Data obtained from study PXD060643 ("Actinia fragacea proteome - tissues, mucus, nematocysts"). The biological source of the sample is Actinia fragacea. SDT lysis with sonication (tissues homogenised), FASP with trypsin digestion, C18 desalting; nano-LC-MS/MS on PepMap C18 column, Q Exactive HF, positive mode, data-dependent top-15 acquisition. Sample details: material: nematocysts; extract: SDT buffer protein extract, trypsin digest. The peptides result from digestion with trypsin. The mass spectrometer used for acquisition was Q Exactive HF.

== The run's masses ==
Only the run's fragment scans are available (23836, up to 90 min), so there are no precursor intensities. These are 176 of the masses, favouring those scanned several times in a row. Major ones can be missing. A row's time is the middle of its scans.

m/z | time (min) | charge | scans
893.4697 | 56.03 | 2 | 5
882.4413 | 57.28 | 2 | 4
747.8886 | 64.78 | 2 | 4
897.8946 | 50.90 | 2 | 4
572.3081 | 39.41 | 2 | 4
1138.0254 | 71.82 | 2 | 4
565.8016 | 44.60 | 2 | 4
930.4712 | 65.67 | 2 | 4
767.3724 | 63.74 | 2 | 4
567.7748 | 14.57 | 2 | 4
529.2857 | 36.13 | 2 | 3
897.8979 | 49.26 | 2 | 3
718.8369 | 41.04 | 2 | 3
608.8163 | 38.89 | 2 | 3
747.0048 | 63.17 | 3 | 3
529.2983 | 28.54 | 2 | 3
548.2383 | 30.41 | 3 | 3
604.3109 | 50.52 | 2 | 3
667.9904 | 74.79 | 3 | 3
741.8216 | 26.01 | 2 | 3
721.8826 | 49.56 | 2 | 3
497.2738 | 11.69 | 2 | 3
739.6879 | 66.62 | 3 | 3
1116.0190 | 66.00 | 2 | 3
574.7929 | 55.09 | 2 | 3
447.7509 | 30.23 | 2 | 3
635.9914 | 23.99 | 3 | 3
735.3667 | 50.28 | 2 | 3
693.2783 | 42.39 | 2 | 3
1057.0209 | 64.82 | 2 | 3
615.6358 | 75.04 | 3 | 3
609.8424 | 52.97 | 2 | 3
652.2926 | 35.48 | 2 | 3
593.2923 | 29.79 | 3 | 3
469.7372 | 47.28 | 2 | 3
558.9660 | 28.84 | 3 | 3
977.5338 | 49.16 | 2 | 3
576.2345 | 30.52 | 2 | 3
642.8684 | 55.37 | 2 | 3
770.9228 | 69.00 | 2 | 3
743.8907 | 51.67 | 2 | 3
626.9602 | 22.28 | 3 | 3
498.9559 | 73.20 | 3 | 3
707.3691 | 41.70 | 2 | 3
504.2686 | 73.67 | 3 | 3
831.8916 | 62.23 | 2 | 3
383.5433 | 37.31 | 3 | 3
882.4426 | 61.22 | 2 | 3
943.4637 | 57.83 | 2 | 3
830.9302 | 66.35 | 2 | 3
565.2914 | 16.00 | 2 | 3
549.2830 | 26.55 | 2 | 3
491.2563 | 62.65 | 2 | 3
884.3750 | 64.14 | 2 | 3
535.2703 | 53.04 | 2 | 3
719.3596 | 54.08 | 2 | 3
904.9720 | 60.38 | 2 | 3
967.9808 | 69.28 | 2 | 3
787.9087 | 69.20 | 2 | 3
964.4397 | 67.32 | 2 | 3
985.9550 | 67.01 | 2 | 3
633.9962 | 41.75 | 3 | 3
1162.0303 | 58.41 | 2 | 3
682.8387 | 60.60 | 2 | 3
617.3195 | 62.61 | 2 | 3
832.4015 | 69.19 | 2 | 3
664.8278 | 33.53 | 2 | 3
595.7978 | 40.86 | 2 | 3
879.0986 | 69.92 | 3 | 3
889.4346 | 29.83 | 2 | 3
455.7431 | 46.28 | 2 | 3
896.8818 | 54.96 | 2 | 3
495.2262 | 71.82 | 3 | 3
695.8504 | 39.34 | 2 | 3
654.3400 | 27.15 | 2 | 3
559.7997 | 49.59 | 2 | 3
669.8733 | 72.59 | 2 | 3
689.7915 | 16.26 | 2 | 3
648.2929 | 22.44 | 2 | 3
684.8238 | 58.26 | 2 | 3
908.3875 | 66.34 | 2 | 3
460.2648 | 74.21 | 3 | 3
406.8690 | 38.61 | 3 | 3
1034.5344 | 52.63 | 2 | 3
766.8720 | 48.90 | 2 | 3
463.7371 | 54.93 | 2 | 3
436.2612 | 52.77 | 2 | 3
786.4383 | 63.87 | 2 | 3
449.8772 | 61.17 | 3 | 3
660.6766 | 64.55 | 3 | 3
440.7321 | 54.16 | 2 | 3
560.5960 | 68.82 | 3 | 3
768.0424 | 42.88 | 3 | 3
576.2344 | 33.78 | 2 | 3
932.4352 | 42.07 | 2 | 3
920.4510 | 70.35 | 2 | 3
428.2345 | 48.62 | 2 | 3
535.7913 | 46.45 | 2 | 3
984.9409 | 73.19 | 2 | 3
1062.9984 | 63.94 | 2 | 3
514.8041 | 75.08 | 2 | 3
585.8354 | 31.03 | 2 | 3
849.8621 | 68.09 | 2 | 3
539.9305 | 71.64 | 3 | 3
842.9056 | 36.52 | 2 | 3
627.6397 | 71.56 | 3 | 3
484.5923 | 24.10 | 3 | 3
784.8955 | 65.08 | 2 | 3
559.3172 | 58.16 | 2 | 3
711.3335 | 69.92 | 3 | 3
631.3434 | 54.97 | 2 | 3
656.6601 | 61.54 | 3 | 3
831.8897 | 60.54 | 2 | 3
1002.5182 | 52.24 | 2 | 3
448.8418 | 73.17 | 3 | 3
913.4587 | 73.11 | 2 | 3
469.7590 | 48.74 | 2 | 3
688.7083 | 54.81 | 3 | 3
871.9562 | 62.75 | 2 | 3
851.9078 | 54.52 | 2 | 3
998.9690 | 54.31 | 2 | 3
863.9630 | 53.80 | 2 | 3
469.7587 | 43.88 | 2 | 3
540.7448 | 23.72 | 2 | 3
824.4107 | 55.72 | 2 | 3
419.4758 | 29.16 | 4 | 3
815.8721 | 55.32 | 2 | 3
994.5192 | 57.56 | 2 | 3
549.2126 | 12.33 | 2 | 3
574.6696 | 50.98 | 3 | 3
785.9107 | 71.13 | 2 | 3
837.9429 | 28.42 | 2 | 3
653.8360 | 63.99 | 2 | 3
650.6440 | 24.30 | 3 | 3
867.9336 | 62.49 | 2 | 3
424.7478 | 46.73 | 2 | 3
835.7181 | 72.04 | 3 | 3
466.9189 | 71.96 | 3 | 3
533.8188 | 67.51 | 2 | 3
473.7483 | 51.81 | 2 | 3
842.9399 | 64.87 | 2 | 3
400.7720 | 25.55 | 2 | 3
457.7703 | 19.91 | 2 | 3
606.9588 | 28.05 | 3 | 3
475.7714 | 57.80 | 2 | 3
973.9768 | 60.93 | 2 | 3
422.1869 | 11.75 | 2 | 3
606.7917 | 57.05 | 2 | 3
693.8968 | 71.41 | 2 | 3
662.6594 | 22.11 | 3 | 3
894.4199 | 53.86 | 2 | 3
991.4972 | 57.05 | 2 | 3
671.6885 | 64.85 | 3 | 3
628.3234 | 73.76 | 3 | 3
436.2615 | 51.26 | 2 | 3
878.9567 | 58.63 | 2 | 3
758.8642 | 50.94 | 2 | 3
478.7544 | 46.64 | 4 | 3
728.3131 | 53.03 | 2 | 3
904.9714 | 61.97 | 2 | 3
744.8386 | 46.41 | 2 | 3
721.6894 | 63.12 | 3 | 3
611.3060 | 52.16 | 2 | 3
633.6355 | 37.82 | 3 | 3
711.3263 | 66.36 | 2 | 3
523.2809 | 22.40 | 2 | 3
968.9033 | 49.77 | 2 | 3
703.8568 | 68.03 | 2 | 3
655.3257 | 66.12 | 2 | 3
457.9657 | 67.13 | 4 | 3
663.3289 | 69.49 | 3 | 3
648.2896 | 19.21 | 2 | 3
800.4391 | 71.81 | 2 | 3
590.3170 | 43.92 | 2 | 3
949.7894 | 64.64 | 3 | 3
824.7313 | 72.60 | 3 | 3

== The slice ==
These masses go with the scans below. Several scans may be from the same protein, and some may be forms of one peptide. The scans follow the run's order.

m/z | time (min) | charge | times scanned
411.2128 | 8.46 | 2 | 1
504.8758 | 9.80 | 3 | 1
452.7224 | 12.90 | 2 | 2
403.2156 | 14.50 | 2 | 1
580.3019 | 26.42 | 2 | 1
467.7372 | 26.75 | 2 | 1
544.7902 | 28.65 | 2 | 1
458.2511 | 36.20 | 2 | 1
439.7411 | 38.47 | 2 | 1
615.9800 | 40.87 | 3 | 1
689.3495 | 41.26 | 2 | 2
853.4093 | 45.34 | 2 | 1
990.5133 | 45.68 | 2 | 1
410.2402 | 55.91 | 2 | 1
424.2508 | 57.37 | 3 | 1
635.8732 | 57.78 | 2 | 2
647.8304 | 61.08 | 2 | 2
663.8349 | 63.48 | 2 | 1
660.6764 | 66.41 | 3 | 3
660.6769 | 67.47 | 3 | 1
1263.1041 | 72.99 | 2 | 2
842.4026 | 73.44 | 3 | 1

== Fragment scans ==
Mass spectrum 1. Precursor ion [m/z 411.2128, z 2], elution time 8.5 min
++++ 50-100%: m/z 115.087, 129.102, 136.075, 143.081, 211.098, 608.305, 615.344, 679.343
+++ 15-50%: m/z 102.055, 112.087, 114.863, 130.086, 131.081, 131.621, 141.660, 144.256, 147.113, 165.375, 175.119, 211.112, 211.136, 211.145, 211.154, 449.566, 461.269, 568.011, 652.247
Best hit: AAAM[Oxidation]SNLK
Assignment confidence: very strong
What each peak is: a2 at 115.087, y1-H2O at 129.102, y1-NH3 at 130.086, b2 at 143.081, y1 at 147.113, y4 at 461.269, y5 at 608.305, y6-CH4SO at 615.344, y6 at 679.343

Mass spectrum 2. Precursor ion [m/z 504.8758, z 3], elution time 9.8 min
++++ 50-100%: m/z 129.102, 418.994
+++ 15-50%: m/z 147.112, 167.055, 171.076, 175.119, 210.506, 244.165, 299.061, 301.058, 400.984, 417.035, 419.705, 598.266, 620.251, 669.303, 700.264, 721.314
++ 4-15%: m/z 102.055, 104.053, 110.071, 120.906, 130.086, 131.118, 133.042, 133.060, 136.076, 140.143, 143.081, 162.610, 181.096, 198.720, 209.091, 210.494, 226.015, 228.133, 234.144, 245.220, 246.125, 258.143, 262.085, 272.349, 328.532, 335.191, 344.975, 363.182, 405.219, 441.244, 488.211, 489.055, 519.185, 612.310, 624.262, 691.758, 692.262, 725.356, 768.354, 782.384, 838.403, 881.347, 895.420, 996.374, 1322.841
Best hit: LC[Carbamidomethyl]DKDC[Carbamidomethyl]PC[Carbamidomethyl]ETSK
Assignment confidence: very strong
What each peak is: E immonium at 102.055, y1-H2O at 129.102, y1-NH3 at 130.086, C(cam) immonium at 133.042, y1 at 147.112, y2 at 234.144, a2 at 246.125, y3 at 335.191, y10++ at 620.251, y5 at 624.262, y11-NH3++ at 691.758, y11-NH3++ 13C at 692.262, y11++ at 700.264, y6 at 721.314, y7 at 881.347, y8 at 996.374
Further peaks fit a co-eluting peptide: AGVLAGHDNR, charge 2, m/z 505.26; its peaks: y1 at 175.119, b3 at 228.133, y5 at 598.266, y6 at 669.303, y7 at 782.384

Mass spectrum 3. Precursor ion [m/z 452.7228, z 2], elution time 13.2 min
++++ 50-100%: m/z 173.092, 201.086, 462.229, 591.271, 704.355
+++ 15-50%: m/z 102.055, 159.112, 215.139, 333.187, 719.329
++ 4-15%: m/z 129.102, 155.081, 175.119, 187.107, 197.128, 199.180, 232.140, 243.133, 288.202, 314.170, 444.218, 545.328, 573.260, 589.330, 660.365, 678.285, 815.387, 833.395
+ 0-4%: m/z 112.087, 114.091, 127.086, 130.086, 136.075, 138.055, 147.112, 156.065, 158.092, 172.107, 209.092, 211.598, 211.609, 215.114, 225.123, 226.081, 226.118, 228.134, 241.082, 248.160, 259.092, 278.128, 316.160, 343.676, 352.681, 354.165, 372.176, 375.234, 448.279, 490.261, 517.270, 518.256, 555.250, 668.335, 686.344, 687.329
Best hit: AELEETGR
Assignment confidence: very strong
What each peak is: E immonium at 102.055, R-NH3 immonium at 112.087, y1-NH3 at 158.092, a2 at 173.092, y1 at 175.119, b2 at 201.086, y2-NH3 at 215.114, internal EL-CO at 215.139, internal EL-H2O at 225.123, y2 at 232.140, internal EE-H2O at 241.082, internal EL at 243.133, internal EE at 259.092, b3 at 314.170, y3-NH3 at 316.160, y3 at 333.187, y6-H2O++ at 343.676, y6++ at 352.681, internal ELE-H2O at 354.165, internal ELE at 372.176, y4-H2O at 444.218, y4 at 462.229, y5-H2O at 573.260, y5 at 591.271, y6-H2O at 686.344, y6-NH3 at 687.329, y6 at 704.355, y7-H2O at 815.387, y7 at 833.395

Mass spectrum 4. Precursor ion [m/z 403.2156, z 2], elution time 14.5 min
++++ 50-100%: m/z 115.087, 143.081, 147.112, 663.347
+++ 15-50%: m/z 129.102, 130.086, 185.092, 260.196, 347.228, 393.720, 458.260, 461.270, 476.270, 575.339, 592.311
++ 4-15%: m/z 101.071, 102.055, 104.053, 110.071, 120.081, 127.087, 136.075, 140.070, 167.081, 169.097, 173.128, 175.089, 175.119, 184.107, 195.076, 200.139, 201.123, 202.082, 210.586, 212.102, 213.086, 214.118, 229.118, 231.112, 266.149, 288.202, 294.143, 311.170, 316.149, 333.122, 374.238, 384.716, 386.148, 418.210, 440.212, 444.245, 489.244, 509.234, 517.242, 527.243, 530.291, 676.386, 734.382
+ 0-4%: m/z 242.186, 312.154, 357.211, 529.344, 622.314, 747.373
Compared with scan 1, this peptide measures about 15.99 Da lighter. Recurring here: scan 1's b2, y1 and y4. Shifted by that mass: that scan's y5 to 592.311, y6 to 663.347.
Best hit: AAAMSNLK
Assignment confidence: very strong
What each peak is: M immonium at 104.053, a2 at 115.087, y1-H2O at 129.102, y1-NH3 at 130.086, b2 at 143.081, y1 at 147.112, internal SN at 202.082, b3 at 214.118, y2-H2O at 242.186, y2 at 260.196, internal MSN at 333.122, y3-NH3 at 357.211, y3 at 374.238, y4-NH3 at 444.245, y4 at 461.270, y5 at 592.311, y6 at 663.347, y7 at 734.382

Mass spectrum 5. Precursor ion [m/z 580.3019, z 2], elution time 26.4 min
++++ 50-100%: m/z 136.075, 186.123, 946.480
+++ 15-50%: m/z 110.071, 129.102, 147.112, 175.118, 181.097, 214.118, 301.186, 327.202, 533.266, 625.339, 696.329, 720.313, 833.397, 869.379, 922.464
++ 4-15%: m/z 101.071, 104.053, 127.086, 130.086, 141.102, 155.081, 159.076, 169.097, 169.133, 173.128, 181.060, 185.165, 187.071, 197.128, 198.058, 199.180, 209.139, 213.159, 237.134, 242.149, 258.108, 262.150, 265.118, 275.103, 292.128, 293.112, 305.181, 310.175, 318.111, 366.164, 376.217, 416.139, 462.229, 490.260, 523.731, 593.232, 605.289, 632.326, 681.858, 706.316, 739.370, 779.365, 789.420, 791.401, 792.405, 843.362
Best hit: NVLIDDNASAK
Assignment confidence: very strong
What each peak is: y1-H2O at 129.102, y1-NH3 at 130.086, y1 at 147.112, a2 at 186.123, b2 at 214.118, y3 at 305.181, b3-NH3 at 310.175, b3 at 327.202, y4 at 376.217, internal DDNA at 416.139, y5 at 490.260, y6 at 605.289, y7 at 720.313, y8 at 833.397, y9 at 946.480

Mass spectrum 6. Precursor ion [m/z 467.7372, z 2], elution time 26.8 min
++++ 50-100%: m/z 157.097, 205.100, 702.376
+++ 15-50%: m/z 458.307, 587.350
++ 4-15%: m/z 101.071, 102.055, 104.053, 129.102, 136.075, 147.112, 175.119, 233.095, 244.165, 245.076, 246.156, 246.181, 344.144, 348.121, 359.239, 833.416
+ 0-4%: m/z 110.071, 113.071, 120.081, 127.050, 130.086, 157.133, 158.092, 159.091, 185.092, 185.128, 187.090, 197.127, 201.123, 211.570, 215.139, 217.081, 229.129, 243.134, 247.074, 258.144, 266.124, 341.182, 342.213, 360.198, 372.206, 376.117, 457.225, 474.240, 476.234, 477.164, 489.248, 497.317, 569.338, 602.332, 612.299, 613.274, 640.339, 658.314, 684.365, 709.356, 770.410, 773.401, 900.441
Best hit: TMDEVIAR
Assignment confidence: very strong
What each peak is: E immonium at 102.055, M immonium at 104.053, internal IA-CO at 157.133, y1-NH3 at 158.092, y1 at 175.119, internal IA at 185.128, a2 at 205.100, internal DE-CO at 217.081, y2-NH3 at 229.129, b2 at 233.095, internal DE at 245.076, y2 at 246.156, internal MD at 247.074, y3-NH3 at 342.213, internal DEV at 344.144, b3 at 348.121, y3 at 359.239, internal MDE at 376.117, internal DEVI at 457.225, y4 at 458.307, b4 at 477.164, y5-H2O at 569.338, y5 at 587.350, y6-H2O at 684.365, y6 at 702.376, y7 at 833.416

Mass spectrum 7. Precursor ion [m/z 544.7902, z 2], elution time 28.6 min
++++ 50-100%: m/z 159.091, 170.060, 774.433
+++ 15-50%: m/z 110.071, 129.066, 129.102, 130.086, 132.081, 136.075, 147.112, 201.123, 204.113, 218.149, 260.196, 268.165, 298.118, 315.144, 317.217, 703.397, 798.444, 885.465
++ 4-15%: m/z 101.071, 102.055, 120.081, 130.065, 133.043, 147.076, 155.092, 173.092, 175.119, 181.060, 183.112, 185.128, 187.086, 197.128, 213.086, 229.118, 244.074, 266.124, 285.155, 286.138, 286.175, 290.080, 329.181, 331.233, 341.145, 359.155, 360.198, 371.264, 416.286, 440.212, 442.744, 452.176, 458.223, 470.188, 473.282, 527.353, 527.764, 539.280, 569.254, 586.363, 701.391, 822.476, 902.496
Best hit: WQAGTEVVAK
Assignment confidence: very strong
What each peak is: Q immonium at 101.071, E immonium at 102.055, y1-H2O at 129.102, y1-NH3 at 130.086, y1 at 147.112, W immonium at 159.091, y2-NH3 at 201.123, y2 at 218.149, b2-NH3 at 298.118, b2 at 315.144, y3 at 317.217, internal AGTE at 359.155, y4 at 416.286, y9-H2O++ at 442.744, y7 at 703.397, y8 at 774.433, y9-NH3 at 885.465, y9 at 902.496

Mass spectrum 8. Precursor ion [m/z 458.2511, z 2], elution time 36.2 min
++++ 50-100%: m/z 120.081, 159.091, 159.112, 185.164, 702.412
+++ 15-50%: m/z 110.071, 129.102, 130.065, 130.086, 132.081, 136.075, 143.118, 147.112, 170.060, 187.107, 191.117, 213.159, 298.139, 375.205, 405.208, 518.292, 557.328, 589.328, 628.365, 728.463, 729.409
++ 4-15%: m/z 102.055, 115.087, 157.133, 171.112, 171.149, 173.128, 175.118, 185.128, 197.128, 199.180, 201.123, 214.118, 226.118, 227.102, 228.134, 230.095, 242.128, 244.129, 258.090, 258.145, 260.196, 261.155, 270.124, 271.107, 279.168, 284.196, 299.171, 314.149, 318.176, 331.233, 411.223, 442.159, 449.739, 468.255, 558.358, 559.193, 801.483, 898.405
Best hit: WTAPEALK
Assignment confidence: moderate
Runners-up: WTAPEAIK, very weak
Leucine and isoleucine cannot be told apart here.
What each peak is (first sequence): E immonium at 102.055, y1-H2O at 129.102, y1-NH3 at 130.086, y1 at 147.112, W immonium at 159.091, y2 at 260.196, b2-H2O at 270.124, y5++ at 279.168, internal APE at 298.139, y3 at 331.233, internal PEAL at 411.223, prec-NH3++ at 449.739, y5 at 557.328, y6 at 628.365, y7 at 729.409

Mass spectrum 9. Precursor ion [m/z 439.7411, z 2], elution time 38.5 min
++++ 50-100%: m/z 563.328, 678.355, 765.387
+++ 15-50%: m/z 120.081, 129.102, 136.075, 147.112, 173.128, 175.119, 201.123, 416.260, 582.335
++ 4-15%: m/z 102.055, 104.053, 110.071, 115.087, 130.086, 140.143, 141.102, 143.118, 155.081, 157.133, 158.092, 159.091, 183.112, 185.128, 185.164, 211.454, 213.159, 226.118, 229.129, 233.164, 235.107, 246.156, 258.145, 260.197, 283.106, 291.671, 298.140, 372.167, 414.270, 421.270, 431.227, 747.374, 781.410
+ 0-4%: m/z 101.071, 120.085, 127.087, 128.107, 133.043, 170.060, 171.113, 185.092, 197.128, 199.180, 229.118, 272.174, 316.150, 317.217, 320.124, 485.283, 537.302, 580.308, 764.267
Best hit: LSDFGLAR
Assignment confidence: moderate
Runners-up: ISDFGLAR, very weak
Leucine and isoleucine cannot be told apart here.
What each peak is (first sequence): F immonium at 120.081, internal GL-CO at 143.118, internal LA-CO at 157.133, y1-NH3 at 158.092, internal GL at 171.113, a2 at 173.128, y1 at 175.119, b2-H2O at 183.112, internal LA at 185.128, b2 at 201.123, y2-NH3 at 229.129, y2 at 246.156, b3-H2O at 298.140, b3 at 316.150, internal DFG at 320.124, y4 at 416.260, prec-NH3++ at 431.227, y5 at 563.328, y6 at 678.355, y7-H2O at 747.374, y7 at 765.387

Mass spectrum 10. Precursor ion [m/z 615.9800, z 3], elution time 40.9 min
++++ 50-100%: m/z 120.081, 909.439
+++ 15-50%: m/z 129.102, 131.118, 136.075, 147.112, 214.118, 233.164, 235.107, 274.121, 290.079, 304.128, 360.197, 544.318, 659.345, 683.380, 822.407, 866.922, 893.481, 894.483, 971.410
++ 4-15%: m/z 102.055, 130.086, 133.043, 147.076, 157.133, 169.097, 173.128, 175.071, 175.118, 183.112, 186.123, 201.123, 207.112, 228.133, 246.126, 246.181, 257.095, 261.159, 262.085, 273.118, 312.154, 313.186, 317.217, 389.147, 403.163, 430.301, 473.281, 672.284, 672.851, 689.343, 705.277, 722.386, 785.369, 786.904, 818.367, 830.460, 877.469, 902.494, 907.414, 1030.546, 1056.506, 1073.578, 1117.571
Best hit: IC[Carbamidomethyl]EVAEADKADVDIAVK
Assignment confidence: very strong
What each peak is: E immonium at 102.055, y1-H2O at 129.102, y1-NH3 at 130.086, C(cam) immonium at 133.043, y1 at 147.112, a2 at 246.126, y2 at 246.181, b2 at 274.121, y3 at 317.217, b3 at 403.163, y4 at 430.301, y13++ at 672.851, y14++ at 722.386, y15++ at 786.904, y8 at 830.460, y16++ at 866.922, y10 at 1073.578

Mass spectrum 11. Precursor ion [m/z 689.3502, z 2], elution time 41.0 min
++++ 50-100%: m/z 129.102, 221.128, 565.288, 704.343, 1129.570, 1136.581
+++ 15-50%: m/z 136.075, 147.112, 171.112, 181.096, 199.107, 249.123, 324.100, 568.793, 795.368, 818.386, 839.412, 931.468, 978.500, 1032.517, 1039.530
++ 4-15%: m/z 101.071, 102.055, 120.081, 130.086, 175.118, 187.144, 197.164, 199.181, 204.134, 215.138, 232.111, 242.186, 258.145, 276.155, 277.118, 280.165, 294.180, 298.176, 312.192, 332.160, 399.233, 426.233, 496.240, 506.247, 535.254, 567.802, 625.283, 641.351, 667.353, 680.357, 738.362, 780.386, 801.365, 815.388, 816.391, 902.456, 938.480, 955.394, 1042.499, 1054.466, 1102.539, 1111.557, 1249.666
Best hit: TFPTINPTTEEK
Assignment confidence: very strong
What each peak is: E immonium at 102.055, F immonium at 120.081, y1-H2O at 129.102, y1-NH3 at 130.086, y1 at 147.112, internal PT-CO at 171.112, internal PT-H2O at 181.096, internal TI-CO at 187.144, internal PT at 199.107, internal TI at 215.138, a2 at 221.128, b2 at 249.123, y2-H2O at 258.145, y2 at 276.155, internal PTI-H2O at 294.180, internal PTI at 312.192, internal PTIN at 426.233, y4 at 506.247, y10++ at 565.288, y6 at 704.343, y7-NH3 at 801.365, y7 at 818.386, y8 at 931.468, y9 at 1032.517, b10 at 1102.539, y10-H2O at 1111.557, y10 at 1129.570
Further peaks fit a co-eluting peptide: KLPTVTLEYEGK, charge 2, m/z 689.38; its peaks: y2 at 204.134, b2 at 242.186, y4 at 496.240, y5 at 625.283, y6 at 738.362, y7 at 839.412, y8 at 938.480, y9 at 1039.530, y10 at 1136.581, y11 at 1249.666

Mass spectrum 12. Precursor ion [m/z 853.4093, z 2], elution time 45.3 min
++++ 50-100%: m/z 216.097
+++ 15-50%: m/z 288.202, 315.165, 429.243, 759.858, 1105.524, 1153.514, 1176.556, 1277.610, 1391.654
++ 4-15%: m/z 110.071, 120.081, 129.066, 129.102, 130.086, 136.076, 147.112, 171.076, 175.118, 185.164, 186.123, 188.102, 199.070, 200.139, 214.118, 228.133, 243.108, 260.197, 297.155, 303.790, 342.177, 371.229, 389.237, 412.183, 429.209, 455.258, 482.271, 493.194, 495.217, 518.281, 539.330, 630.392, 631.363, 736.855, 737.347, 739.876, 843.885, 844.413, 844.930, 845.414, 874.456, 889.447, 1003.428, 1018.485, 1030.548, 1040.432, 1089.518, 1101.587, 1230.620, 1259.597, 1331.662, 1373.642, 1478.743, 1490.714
Best hit: TNVNTASEEELEELK
Assignment confidence: very strong
What each peak is: y1-H2O at 129.102, y1-NH3 at 130.086, y1 at 147.112, internal NV-CO at 186.123, a2 at 188.102, b2-NH3 at 199.070, internal NV at 214.118, b2 at 216.097, y2 at 260.197, b3-H2O at 297.155, b3 at 315.165, y3-H2O at 371.229, y3 at 389.237, b4-NH3 at 412.183, b4 at 429.209, y4 at 518.281, y5 at 631.363, y13-H2O++ at 736.855, y13-NH3++ at 737.347, y7 at 889.447, y8 at 1018.485, y9 at 1105.524, y10 at 1176.556, y11-H2O at 1259.597, y11 at 1277.610, y12-H2O at 1373.642, y12 at 1391.654, y13 at 1490.714

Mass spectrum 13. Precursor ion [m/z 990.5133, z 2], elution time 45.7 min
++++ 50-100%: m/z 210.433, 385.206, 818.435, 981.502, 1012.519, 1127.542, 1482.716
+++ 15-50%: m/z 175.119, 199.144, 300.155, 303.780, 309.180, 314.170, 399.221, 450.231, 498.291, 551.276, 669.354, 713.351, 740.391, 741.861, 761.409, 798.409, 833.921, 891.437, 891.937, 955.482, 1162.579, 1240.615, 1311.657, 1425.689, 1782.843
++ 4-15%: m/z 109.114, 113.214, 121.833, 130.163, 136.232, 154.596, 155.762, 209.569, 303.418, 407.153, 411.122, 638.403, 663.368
Best hit: VVDALGNAIDGHGPITSSTR
Assignment confidence: very strong
What each peak is: y1 at 175.119, b2 at 199.144, internal DAL at 300.155, b3 at 314.170, b4 at 385.206, internal VDAL at 399.221, y4 at 450.231, b5 at 498.291, y5 at 551.276, b7 at 669.354, y14++ at 713.351, b8 at 740.391, y15++ at 741.861, y7 at 761.409, y16++ at 798.409, y8 at 818.435, y17++ at 833.921, y18++ at 891.437, y18++ 13C at 891.937, y9 at 955.482, prec-H2O++ at 981.502, y10 at 1012.519, y11 at 1127.542, b12 at 1162.579, y12 at 1240.615, y13 at 1311.657, y14 at 1425.689, y15 at 1482.716

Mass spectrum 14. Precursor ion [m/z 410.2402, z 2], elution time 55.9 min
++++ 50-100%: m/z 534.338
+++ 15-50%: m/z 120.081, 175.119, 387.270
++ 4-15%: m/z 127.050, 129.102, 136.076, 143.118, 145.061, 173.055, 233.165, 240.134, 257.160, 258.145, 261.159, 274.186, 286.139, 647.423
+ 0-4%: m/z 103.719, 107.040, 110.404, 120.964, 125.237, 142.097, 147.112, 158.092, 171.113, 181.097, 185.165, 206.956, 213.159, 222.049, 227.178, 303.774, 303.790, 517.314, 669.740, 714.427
Best hit: DGLFLVR
Assignment confidence: very strong
What each peak is: F immonium at 120.081, internal GL-CO at 143.118, a2 at 145.061, y1-NH3 at 158.092, internal GL at 171.113, b2 at 173.055, y1 at 175.119, internal LV-CO at 185.165, internal LV at 213.159, internal LF-CO at 233.165, y2-NH3 at 257.160, a3 at 258.145, internal LF at 261.159, y2 at 274.186, b3 at 286.139, y3 at 387.270, y4-NH3 at 517.314, y4 at 534.338, y5 at 647.423

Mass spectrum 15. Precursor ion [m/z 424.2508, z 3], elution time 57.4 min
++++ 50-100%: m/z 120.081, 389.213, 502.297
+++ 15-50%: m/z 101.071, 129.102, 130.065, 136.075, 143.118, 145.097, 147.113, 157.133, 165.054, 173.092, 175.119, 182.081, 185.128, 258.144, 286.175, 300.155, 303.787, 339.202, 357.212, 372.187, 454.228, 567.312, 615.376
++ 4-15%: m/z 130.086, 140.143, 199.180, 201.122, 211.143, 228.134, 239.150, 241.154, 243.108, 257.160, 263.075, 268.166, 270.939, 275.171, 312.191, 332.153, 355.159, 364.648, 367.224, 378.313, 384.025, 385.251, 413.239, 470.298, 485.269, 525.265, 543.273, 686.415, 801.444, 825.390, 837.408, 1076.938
Best hit: TAIAIDAIINQK
Assignment confidence: very strong
What each peak is: Q immonium at 101.071, y1-H2O at 129.102, y1-NH3 at 130.086, a2 at 145.097, y1 at 147.113, internal AI-CO at 157.133, b2 at 173.092, internal AI at 185.128, internal IN at 228.134, internal NQ at 243.108, y2-H2O at 257.160, y2-NH3 at 258.144, b3-H2O at 268.166, y2 at 275.171, b3 at 286.175, internal AID at 300.155, b4-H2O at 339.202, b4 at 357.212, y3-NH3 at 372.187, y3 at 389.213, internal IAID at 413.239, b5 at 470.298, y4-NH3 at 485.269, y4 at 502.297, b6-H2O at 567.312, y5 at 615.376, y6 at 686.415, y7 at 801.444

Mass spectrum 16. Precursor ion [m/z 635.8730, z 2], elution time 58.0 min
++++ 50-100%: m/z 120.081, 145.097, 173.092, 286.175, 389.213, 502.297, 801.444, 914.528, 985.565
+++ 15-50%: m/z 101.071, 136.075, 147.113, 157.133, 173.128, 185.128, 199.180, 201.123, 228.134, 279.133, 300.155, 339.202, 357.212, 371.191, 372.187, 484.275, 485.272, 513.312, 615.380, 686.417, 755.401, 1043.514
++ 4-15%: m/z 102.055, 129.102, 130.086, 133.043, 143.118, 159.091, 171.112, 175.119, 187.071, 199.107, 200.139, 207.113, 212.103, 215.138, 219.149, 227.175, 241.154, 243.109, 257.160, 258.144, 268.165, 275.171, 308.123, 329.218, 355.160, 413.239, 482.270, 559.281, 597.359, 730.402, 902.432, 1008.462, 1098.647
The same neutral mass as scan 15, at another charge. Shared peaks include scan 15's b4, y1, y2, y3, y4, y5, y6 and y7.
Best hit: TAIAIDAIINQK
Assignment confidence: very strong
What each peak is: Q immonium at 101.071, y1-H2O at 129.102, y1-NH3 at 130.086, a2 at 145.097, y1 at 147.113, internal AI-CO at 157.133, b2 at 173.092, internal AI at 185.128, internal DA at 187.071, internal II-CO at 199.180, internal IN-CO at 200.139, internal II at 227.175, internal IN at 228.134, internal NQ at 243.109, y2-H2O at 257.160, y2-NH3 at 258.144, b3-H2O at 268.165, y2 at 275.171, b3 at 286.175, internal AID at 300.155, a4 at 329.218, b4-H2O at 339.202, b4 at 357.212, internal AIDA at 371.191, y3-NH3 at 372.187, y3 at 389.213, internal IAID at 413.239, y9-H2O++ at 484.275, y4-NH3 at 485.272, y4 at 502.297, y5 at 615.380, y6 at 686.417, y7 at 801.444, y8 at 914.528, y9 at 985.565, y10 at 1098.647

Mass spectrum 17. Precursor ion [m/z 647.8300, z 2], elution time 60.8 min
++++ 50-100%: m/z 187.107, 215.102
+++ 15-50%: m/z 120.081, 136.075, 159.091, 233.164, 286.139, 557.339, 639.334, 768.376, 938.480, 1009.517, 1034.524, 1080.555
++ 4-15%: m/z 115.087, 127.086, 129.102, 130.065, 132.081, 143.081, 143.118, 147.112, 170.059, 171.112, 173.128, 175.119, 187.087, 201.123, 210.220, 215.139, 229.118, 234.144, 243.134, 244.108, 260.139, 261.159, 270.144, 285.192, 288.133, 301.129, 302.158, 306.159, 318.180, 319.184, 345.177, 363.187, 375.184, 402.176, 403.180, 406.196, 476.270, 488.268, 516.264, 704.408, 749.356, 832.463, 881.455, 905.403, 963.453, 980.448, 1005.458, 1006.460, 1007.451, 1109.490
Best hit: DVAAGLEYLESK
Assignment confidence: very strong
What each peak is: internal AA-CO at 115.087, y1-H2O at 129.102, Y immonium at 136.075, internal AA at 143.081, internal VA-CO at 143.118, y1 at 147.112, internal VA at 171.112, a2 at 187.107, b2 at 215.102, internal LE-CO at 215.139, y2 at 234.144, internal LE at 243.134, b3 at 286.139, y3-H2O at 345.177, y3 at 363.187, internal LEY at 406.196, y4 at 476.270, y5 at 639.334, y6 at 768.376, y7 at 881.455, y8 at 938.480, y9 at 1009.517, y10 at 1080.555

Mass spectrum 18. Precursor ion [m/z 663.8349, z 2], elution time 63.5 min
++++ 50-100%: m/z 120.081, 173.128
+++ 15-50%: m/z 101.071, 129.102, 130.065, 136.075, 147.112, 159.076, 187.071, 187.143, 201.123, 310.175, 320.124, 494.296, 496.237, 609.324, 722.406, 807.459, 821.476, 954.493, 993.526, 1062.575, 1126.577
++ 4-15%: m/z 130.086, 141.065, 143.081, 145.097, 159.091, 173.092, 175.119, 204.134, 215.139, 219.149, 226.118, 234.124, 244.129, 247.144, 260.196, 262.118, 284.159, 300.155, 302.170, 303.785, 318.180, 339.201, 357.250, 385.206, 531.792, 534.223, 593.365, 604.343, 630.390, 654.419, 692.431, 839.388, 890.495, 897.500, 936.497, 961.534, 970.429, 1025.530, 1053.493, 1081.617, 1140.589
Best hit: GEFGDVLLGEYK
Assignment confidence: very strong
What each peak is: F immonium at 120.081, y1-H2O at 129.102, y1-NH3 at 130.086, Y immonium at 136.075, y1 at 147.112, a2 at 159.076, b2 at 187.071, internal LGE at 300.155, y2 at 310.175, internal FGD at 320.124, internal GDVL at 385.206, y4 at 496.237, y5 at 609.324, y6 at 722.406, y7 at 821.476, y8 at 936.497, y9 at 993.526, y10 at 1140.589
Further peaks fit a co-eluting peptide: TVTAM[Oxidation]DVVYALK, charge 2, m/z 663.85; its peaks: b2 at 201.123, y2 at 260.196, b3 at 302.170, y4 at 494.296, y5 at 593.365, y6 at 692.431, y7 at 807.459, y8 at 954.493, y9 at 1025.530, y10 at 1126.577

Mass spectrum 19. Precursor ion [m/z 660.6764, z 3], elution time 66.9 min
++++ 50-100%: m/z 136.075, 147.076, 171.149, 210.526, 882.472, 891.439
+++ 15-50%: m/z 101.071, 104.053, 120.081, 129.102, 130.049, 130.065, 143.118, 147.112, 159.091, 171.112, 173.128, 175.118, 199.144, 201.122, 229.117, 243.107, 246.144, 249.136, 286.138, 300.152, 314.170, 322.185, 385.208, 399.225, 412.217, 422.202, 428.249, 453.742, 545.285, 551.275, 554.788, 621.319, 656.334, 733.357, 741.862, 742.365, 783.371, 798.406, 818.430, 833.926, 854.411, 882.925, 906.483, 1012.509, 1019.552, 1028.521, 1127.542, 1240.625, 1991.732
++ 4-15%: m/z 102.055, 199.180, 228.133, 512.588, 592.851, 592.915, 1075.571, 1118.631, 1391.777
The same neutral mass as scan 13, in a different charge state, but 21 min later. Recurring here: scan 13's y8, y10, y11, y12, y15++, y16++, y17++ and y18++.
Best hit: VVDALGNAIDGHGPITSSTR
Assignment confidence: very strong
What each peak is: a2 at 171.149, y1 at 175.118, b2 at 199.144, internal GNA at 243.107, internal VDA at 286.138, internal DAL at 300.152, b3 at 314.170, b4 at 385.208, internal VDAL at 399.225, y5 at 551.275, y13++ at 656.334, y15-NH3++ at 733.357, y15++ at 741.862, y15++ 13C at 742.365, y16++ at 798.406, y8 at 818.430, y17++ at 833.926, y18-NH3++ at 882.925, y18++ at 891.439, y10 at 1012.509, y11 at 1127.542, y12 at 1240.625

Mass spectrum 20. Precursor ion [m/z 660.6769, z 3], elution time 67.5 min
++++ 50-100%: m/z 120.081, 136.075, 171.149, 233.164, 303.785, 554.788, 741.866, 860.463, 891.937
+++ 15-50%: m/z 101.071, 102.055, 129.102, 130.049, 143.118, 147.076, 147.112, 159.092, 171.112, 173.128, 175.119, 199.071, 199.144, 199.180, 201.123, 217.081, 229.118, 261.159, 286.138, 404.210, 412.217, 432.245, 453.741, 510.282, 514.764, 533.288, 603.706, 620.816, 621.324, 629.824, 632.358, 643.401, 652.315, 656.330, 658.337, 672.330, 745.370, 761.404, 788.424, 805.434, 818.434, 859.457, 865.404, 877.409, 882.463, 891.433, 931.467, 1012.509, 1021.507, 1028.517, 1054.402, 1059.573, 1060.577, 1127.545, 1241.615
Same precursor as scan 19. The peaks in common include that scan's b2, y1, y8, y10, y11, y13++, y15++ and y18++.
Best hit: VVDALGNAIDGHGPITSSTR
Assignment confidence: strong
What each peak is: a2 at 171.149, y1 at 175.119, b2 at 199.144, internal VDA at 286.138, y12++ at 620.816, y13++ at 656.330, y15++ at 741.866, y7 at 761.404, y8 at 818.434, y18++ at 891.433, y18++ 13C at 891.937, y10 at 1012.509, y11 at 1127.545

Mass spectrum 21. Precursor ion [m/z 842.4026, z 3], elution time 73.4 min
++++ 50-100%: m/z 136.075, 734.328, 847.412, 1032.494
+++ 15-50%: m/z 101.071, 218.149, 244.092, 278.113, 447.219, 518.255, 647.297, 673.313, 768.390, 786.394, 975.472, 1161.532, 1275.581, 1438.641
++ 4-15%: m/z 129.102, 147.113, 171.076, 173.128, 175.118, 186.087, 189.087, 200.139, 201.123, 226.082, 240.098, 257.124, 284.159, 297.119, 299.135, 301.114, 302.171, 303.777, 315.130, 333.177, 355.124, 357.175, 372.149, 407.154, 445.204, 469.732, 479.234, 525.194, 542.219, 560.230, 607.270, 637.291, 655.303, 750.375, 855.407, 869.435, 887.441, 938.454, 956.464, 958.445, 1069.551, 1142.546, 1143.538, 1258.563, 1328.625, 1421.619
Best hit: STQQDLLTSIYNEGQISEANDAK
Assignment confidence: very strong
What each peak is: Q immonium at 101.071, y1-H2O at 129.102, Y immonium at 136.075, y1 at 147.113, b2-H2O at 171.076, internal GQ at 186.087, b2 at 189.087, y2-H2O at 200.139, y2-NH3 at 201.123, y2 at 218.149, internal QD at 244.092, internal QQ at 257.124, internal YN at 278.113, internal LTS-H2O at 284.159, internal EGQ-H2O at 297.119, b3-H2O at 299.135, internal NEG at 301.114, internal LTS at 302.171, internal EGQ at 315.130, y3 at 333.177, internal QDL at 357.175, internal QQD at 372.149, internal YNE at 407.154, b4 at 445.204, y4 at 447.219, y9-H2O++ at 479.234, y5 at 518.255, b5-H2O at 542.219, b5 at 560.230, y6 at 647.297, b6-H2O at 655.303, b6 at 673.313, y7 at 734.328, b7-H2O at 768.390, b7 at 786.394, y8 at 847.412, b8-H2O at 869.435, b8 at 887.441, b9-H2O at 956.464, y9-NH3 at 958.445, y9 at 975.472, y10 at 1032.494, b10-H2O at 1069.551, y11 at 1161.532, y12-NH3 at 1258.563, y12 at 1275.581, y13-NH3 at 1421.619, y13 at 1438.641

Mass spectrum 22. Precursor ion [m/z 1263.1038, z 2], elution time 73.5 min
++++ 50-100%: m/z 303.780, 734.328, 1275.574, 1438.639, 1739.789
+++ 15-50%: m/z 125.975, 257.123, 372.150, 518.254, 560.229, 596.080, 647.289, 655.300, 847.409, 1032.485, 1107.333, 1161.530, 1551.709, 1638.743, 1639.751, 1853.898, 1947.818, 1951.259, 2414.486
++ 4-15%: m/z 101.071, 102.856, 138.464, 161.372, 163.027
The same neutral mass as scan 21, in a different charge state and at about the same time. Shared peaks include that scan's y5, y6, y7, y8, y10, y11, y12 and y13.
Best hit: STQQDLLTSIYNEGQISEANDAK
Assignment confidence: very strong
What each peak is: Q immonium at 101.071, internal QQ at 257.123, internal QQD at 372.150, y5 at 518.254, b5 at 560.229, y6 at 647.289, b6-H2O at 655.300, y7 at 734.328, y8 at 847.409, y10 at 1032.485, y11 at 1161.530, y12 at 1275.574, y13 at 1438.639, y14 at 1551.709, y15 at 1638.743, y15 13C at 1639.751, y16 at 1739.789

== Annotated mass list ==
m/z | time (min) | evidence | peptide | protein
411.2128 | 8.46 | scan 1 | AAAM[Oxidation]SNLK | Retinal dehydrogenase 1-like (A0A6P8HH62)
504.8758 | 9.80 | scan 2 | LC[Carbamidomethyl]DKDC[Carbamidomethyl]PC[Carbamidomethyl]ETSK | Sarcoplasmic reticulum histidine-rich calcium-binding protein-like (A0A6P8H0V3)
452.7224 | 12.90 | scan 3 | AELEETGR | ATP synthase subunit alpha (A0A6P8ICY6)
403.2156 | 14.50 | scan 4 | AAAMSNLK | Retinal dehydrogenase 1-like (A0A6P8HH62)
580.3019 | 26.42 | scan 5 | NVLIDDNASAK | Tyrosine-protein kinase (A0A6P8I9M1)
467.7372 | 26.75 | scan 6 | TMDEVIAR | Retinal dehydrogenase 1-like (A0A6P8HH62)
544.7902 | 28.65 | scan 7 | WQAGTEVVAK | Tyrosine-protein kinase (A0A6P8I9M1)
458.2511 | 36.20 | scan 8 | WTAPEALK (I or L uncertain) | Tyrosine-protein kinase (A0A6P8I9M1)
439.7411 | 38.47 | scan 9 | LSDFGLAR (I or L uncertain) | Tyrosine-protein kinase (A0A6P8I9M1)
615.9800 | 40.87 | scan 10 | IC[Carbamidomethyl]EVAEADKADVDIAVK | Retinal dehydrogenase 1-like (A0A6P8HH62)
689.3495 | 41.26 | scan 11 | TFPTINPTTEEK | Retinal dehydrogenase 1-like (A0A6P8HH62)
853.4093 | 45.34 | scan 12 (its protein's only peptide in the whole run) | TNVNTASEEELEELK | Endonuclease/exonuclease/phosphatase family domain-containing protein 1 (A0A6P8HH86) (rests on one peptide)
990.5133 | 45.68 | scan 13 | VVDALGNAIDGHGPITSSTR | ATP synthase subunit alpha (A0A6P8ICY6)
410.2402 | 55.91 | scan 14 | DGLFLVR | Tyrosine-protein kinase (A0A6P8I9M1)
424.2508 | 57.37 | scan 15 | TAIAIDAIINQK | ATP synthase subunit alpha (A0A6P8ICY6)
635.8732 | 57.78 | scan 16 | TAIAIDAIINQK | ATP synthase subunit alpha (A0A6P8ICY6)
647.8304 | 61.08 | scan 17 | DVAAGLEYLESK | Tyrosine-protein kinase (A0A6P8I9M1)
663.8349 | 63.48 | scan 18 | GEFGDVLLGEYK | Tyrosine-protein kinase (A0A6P8I9M1)
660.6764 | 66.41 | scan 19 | VVDALGNAIDGHGPITSSTR | ATP synthase subunit alpha (A0A6P8ICY6)
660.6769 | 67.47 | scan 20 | VVDALGNAIDGHGPITSSTR | ATP synthase subunit alpha (A0A6P8ICY6)
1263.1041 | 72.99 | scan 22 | STQQDLLTSIYNEGQISEANDAK | ATP synthase subunit alpha (A0A6P8ICY6)
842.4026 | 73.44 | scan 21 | STQQDLLTSIYNEGQISEANDAK | ATP synthase subunit alpha (A0A6P8ICY6)

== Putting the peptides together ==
- Scans 1, 4, 6, 10 and 11: 4 peptides of Retinal dehydrogenase 1-like (LOC116289168, A0A6P8HH62, Actinia tenebrosa). These scans cover residues 25-53, 244-251 and 400-407 of its 488 residues.
- Scans 3, 13, 15, 16, 19, 20, 21 and 22: 4 peptides of ATP synthase subunit alpha (LOC116299282, A0A6P8ICY6, Actinia tenebrosa). These scans cover residues 68-75, 152-171, 221-232 and 519-541 of its 554 residues.
- Scans 5, 7, 8, 9, 14, 17 and 18: 7 peptides of Tyrosine-protein kinase (LOC116300556, A0A6P8I9M1, Actinia tenebrosa). These scans cover residues 4-13, 95-101, 201-212, 294-305, 316-334 and 349-356 of its 445 residues.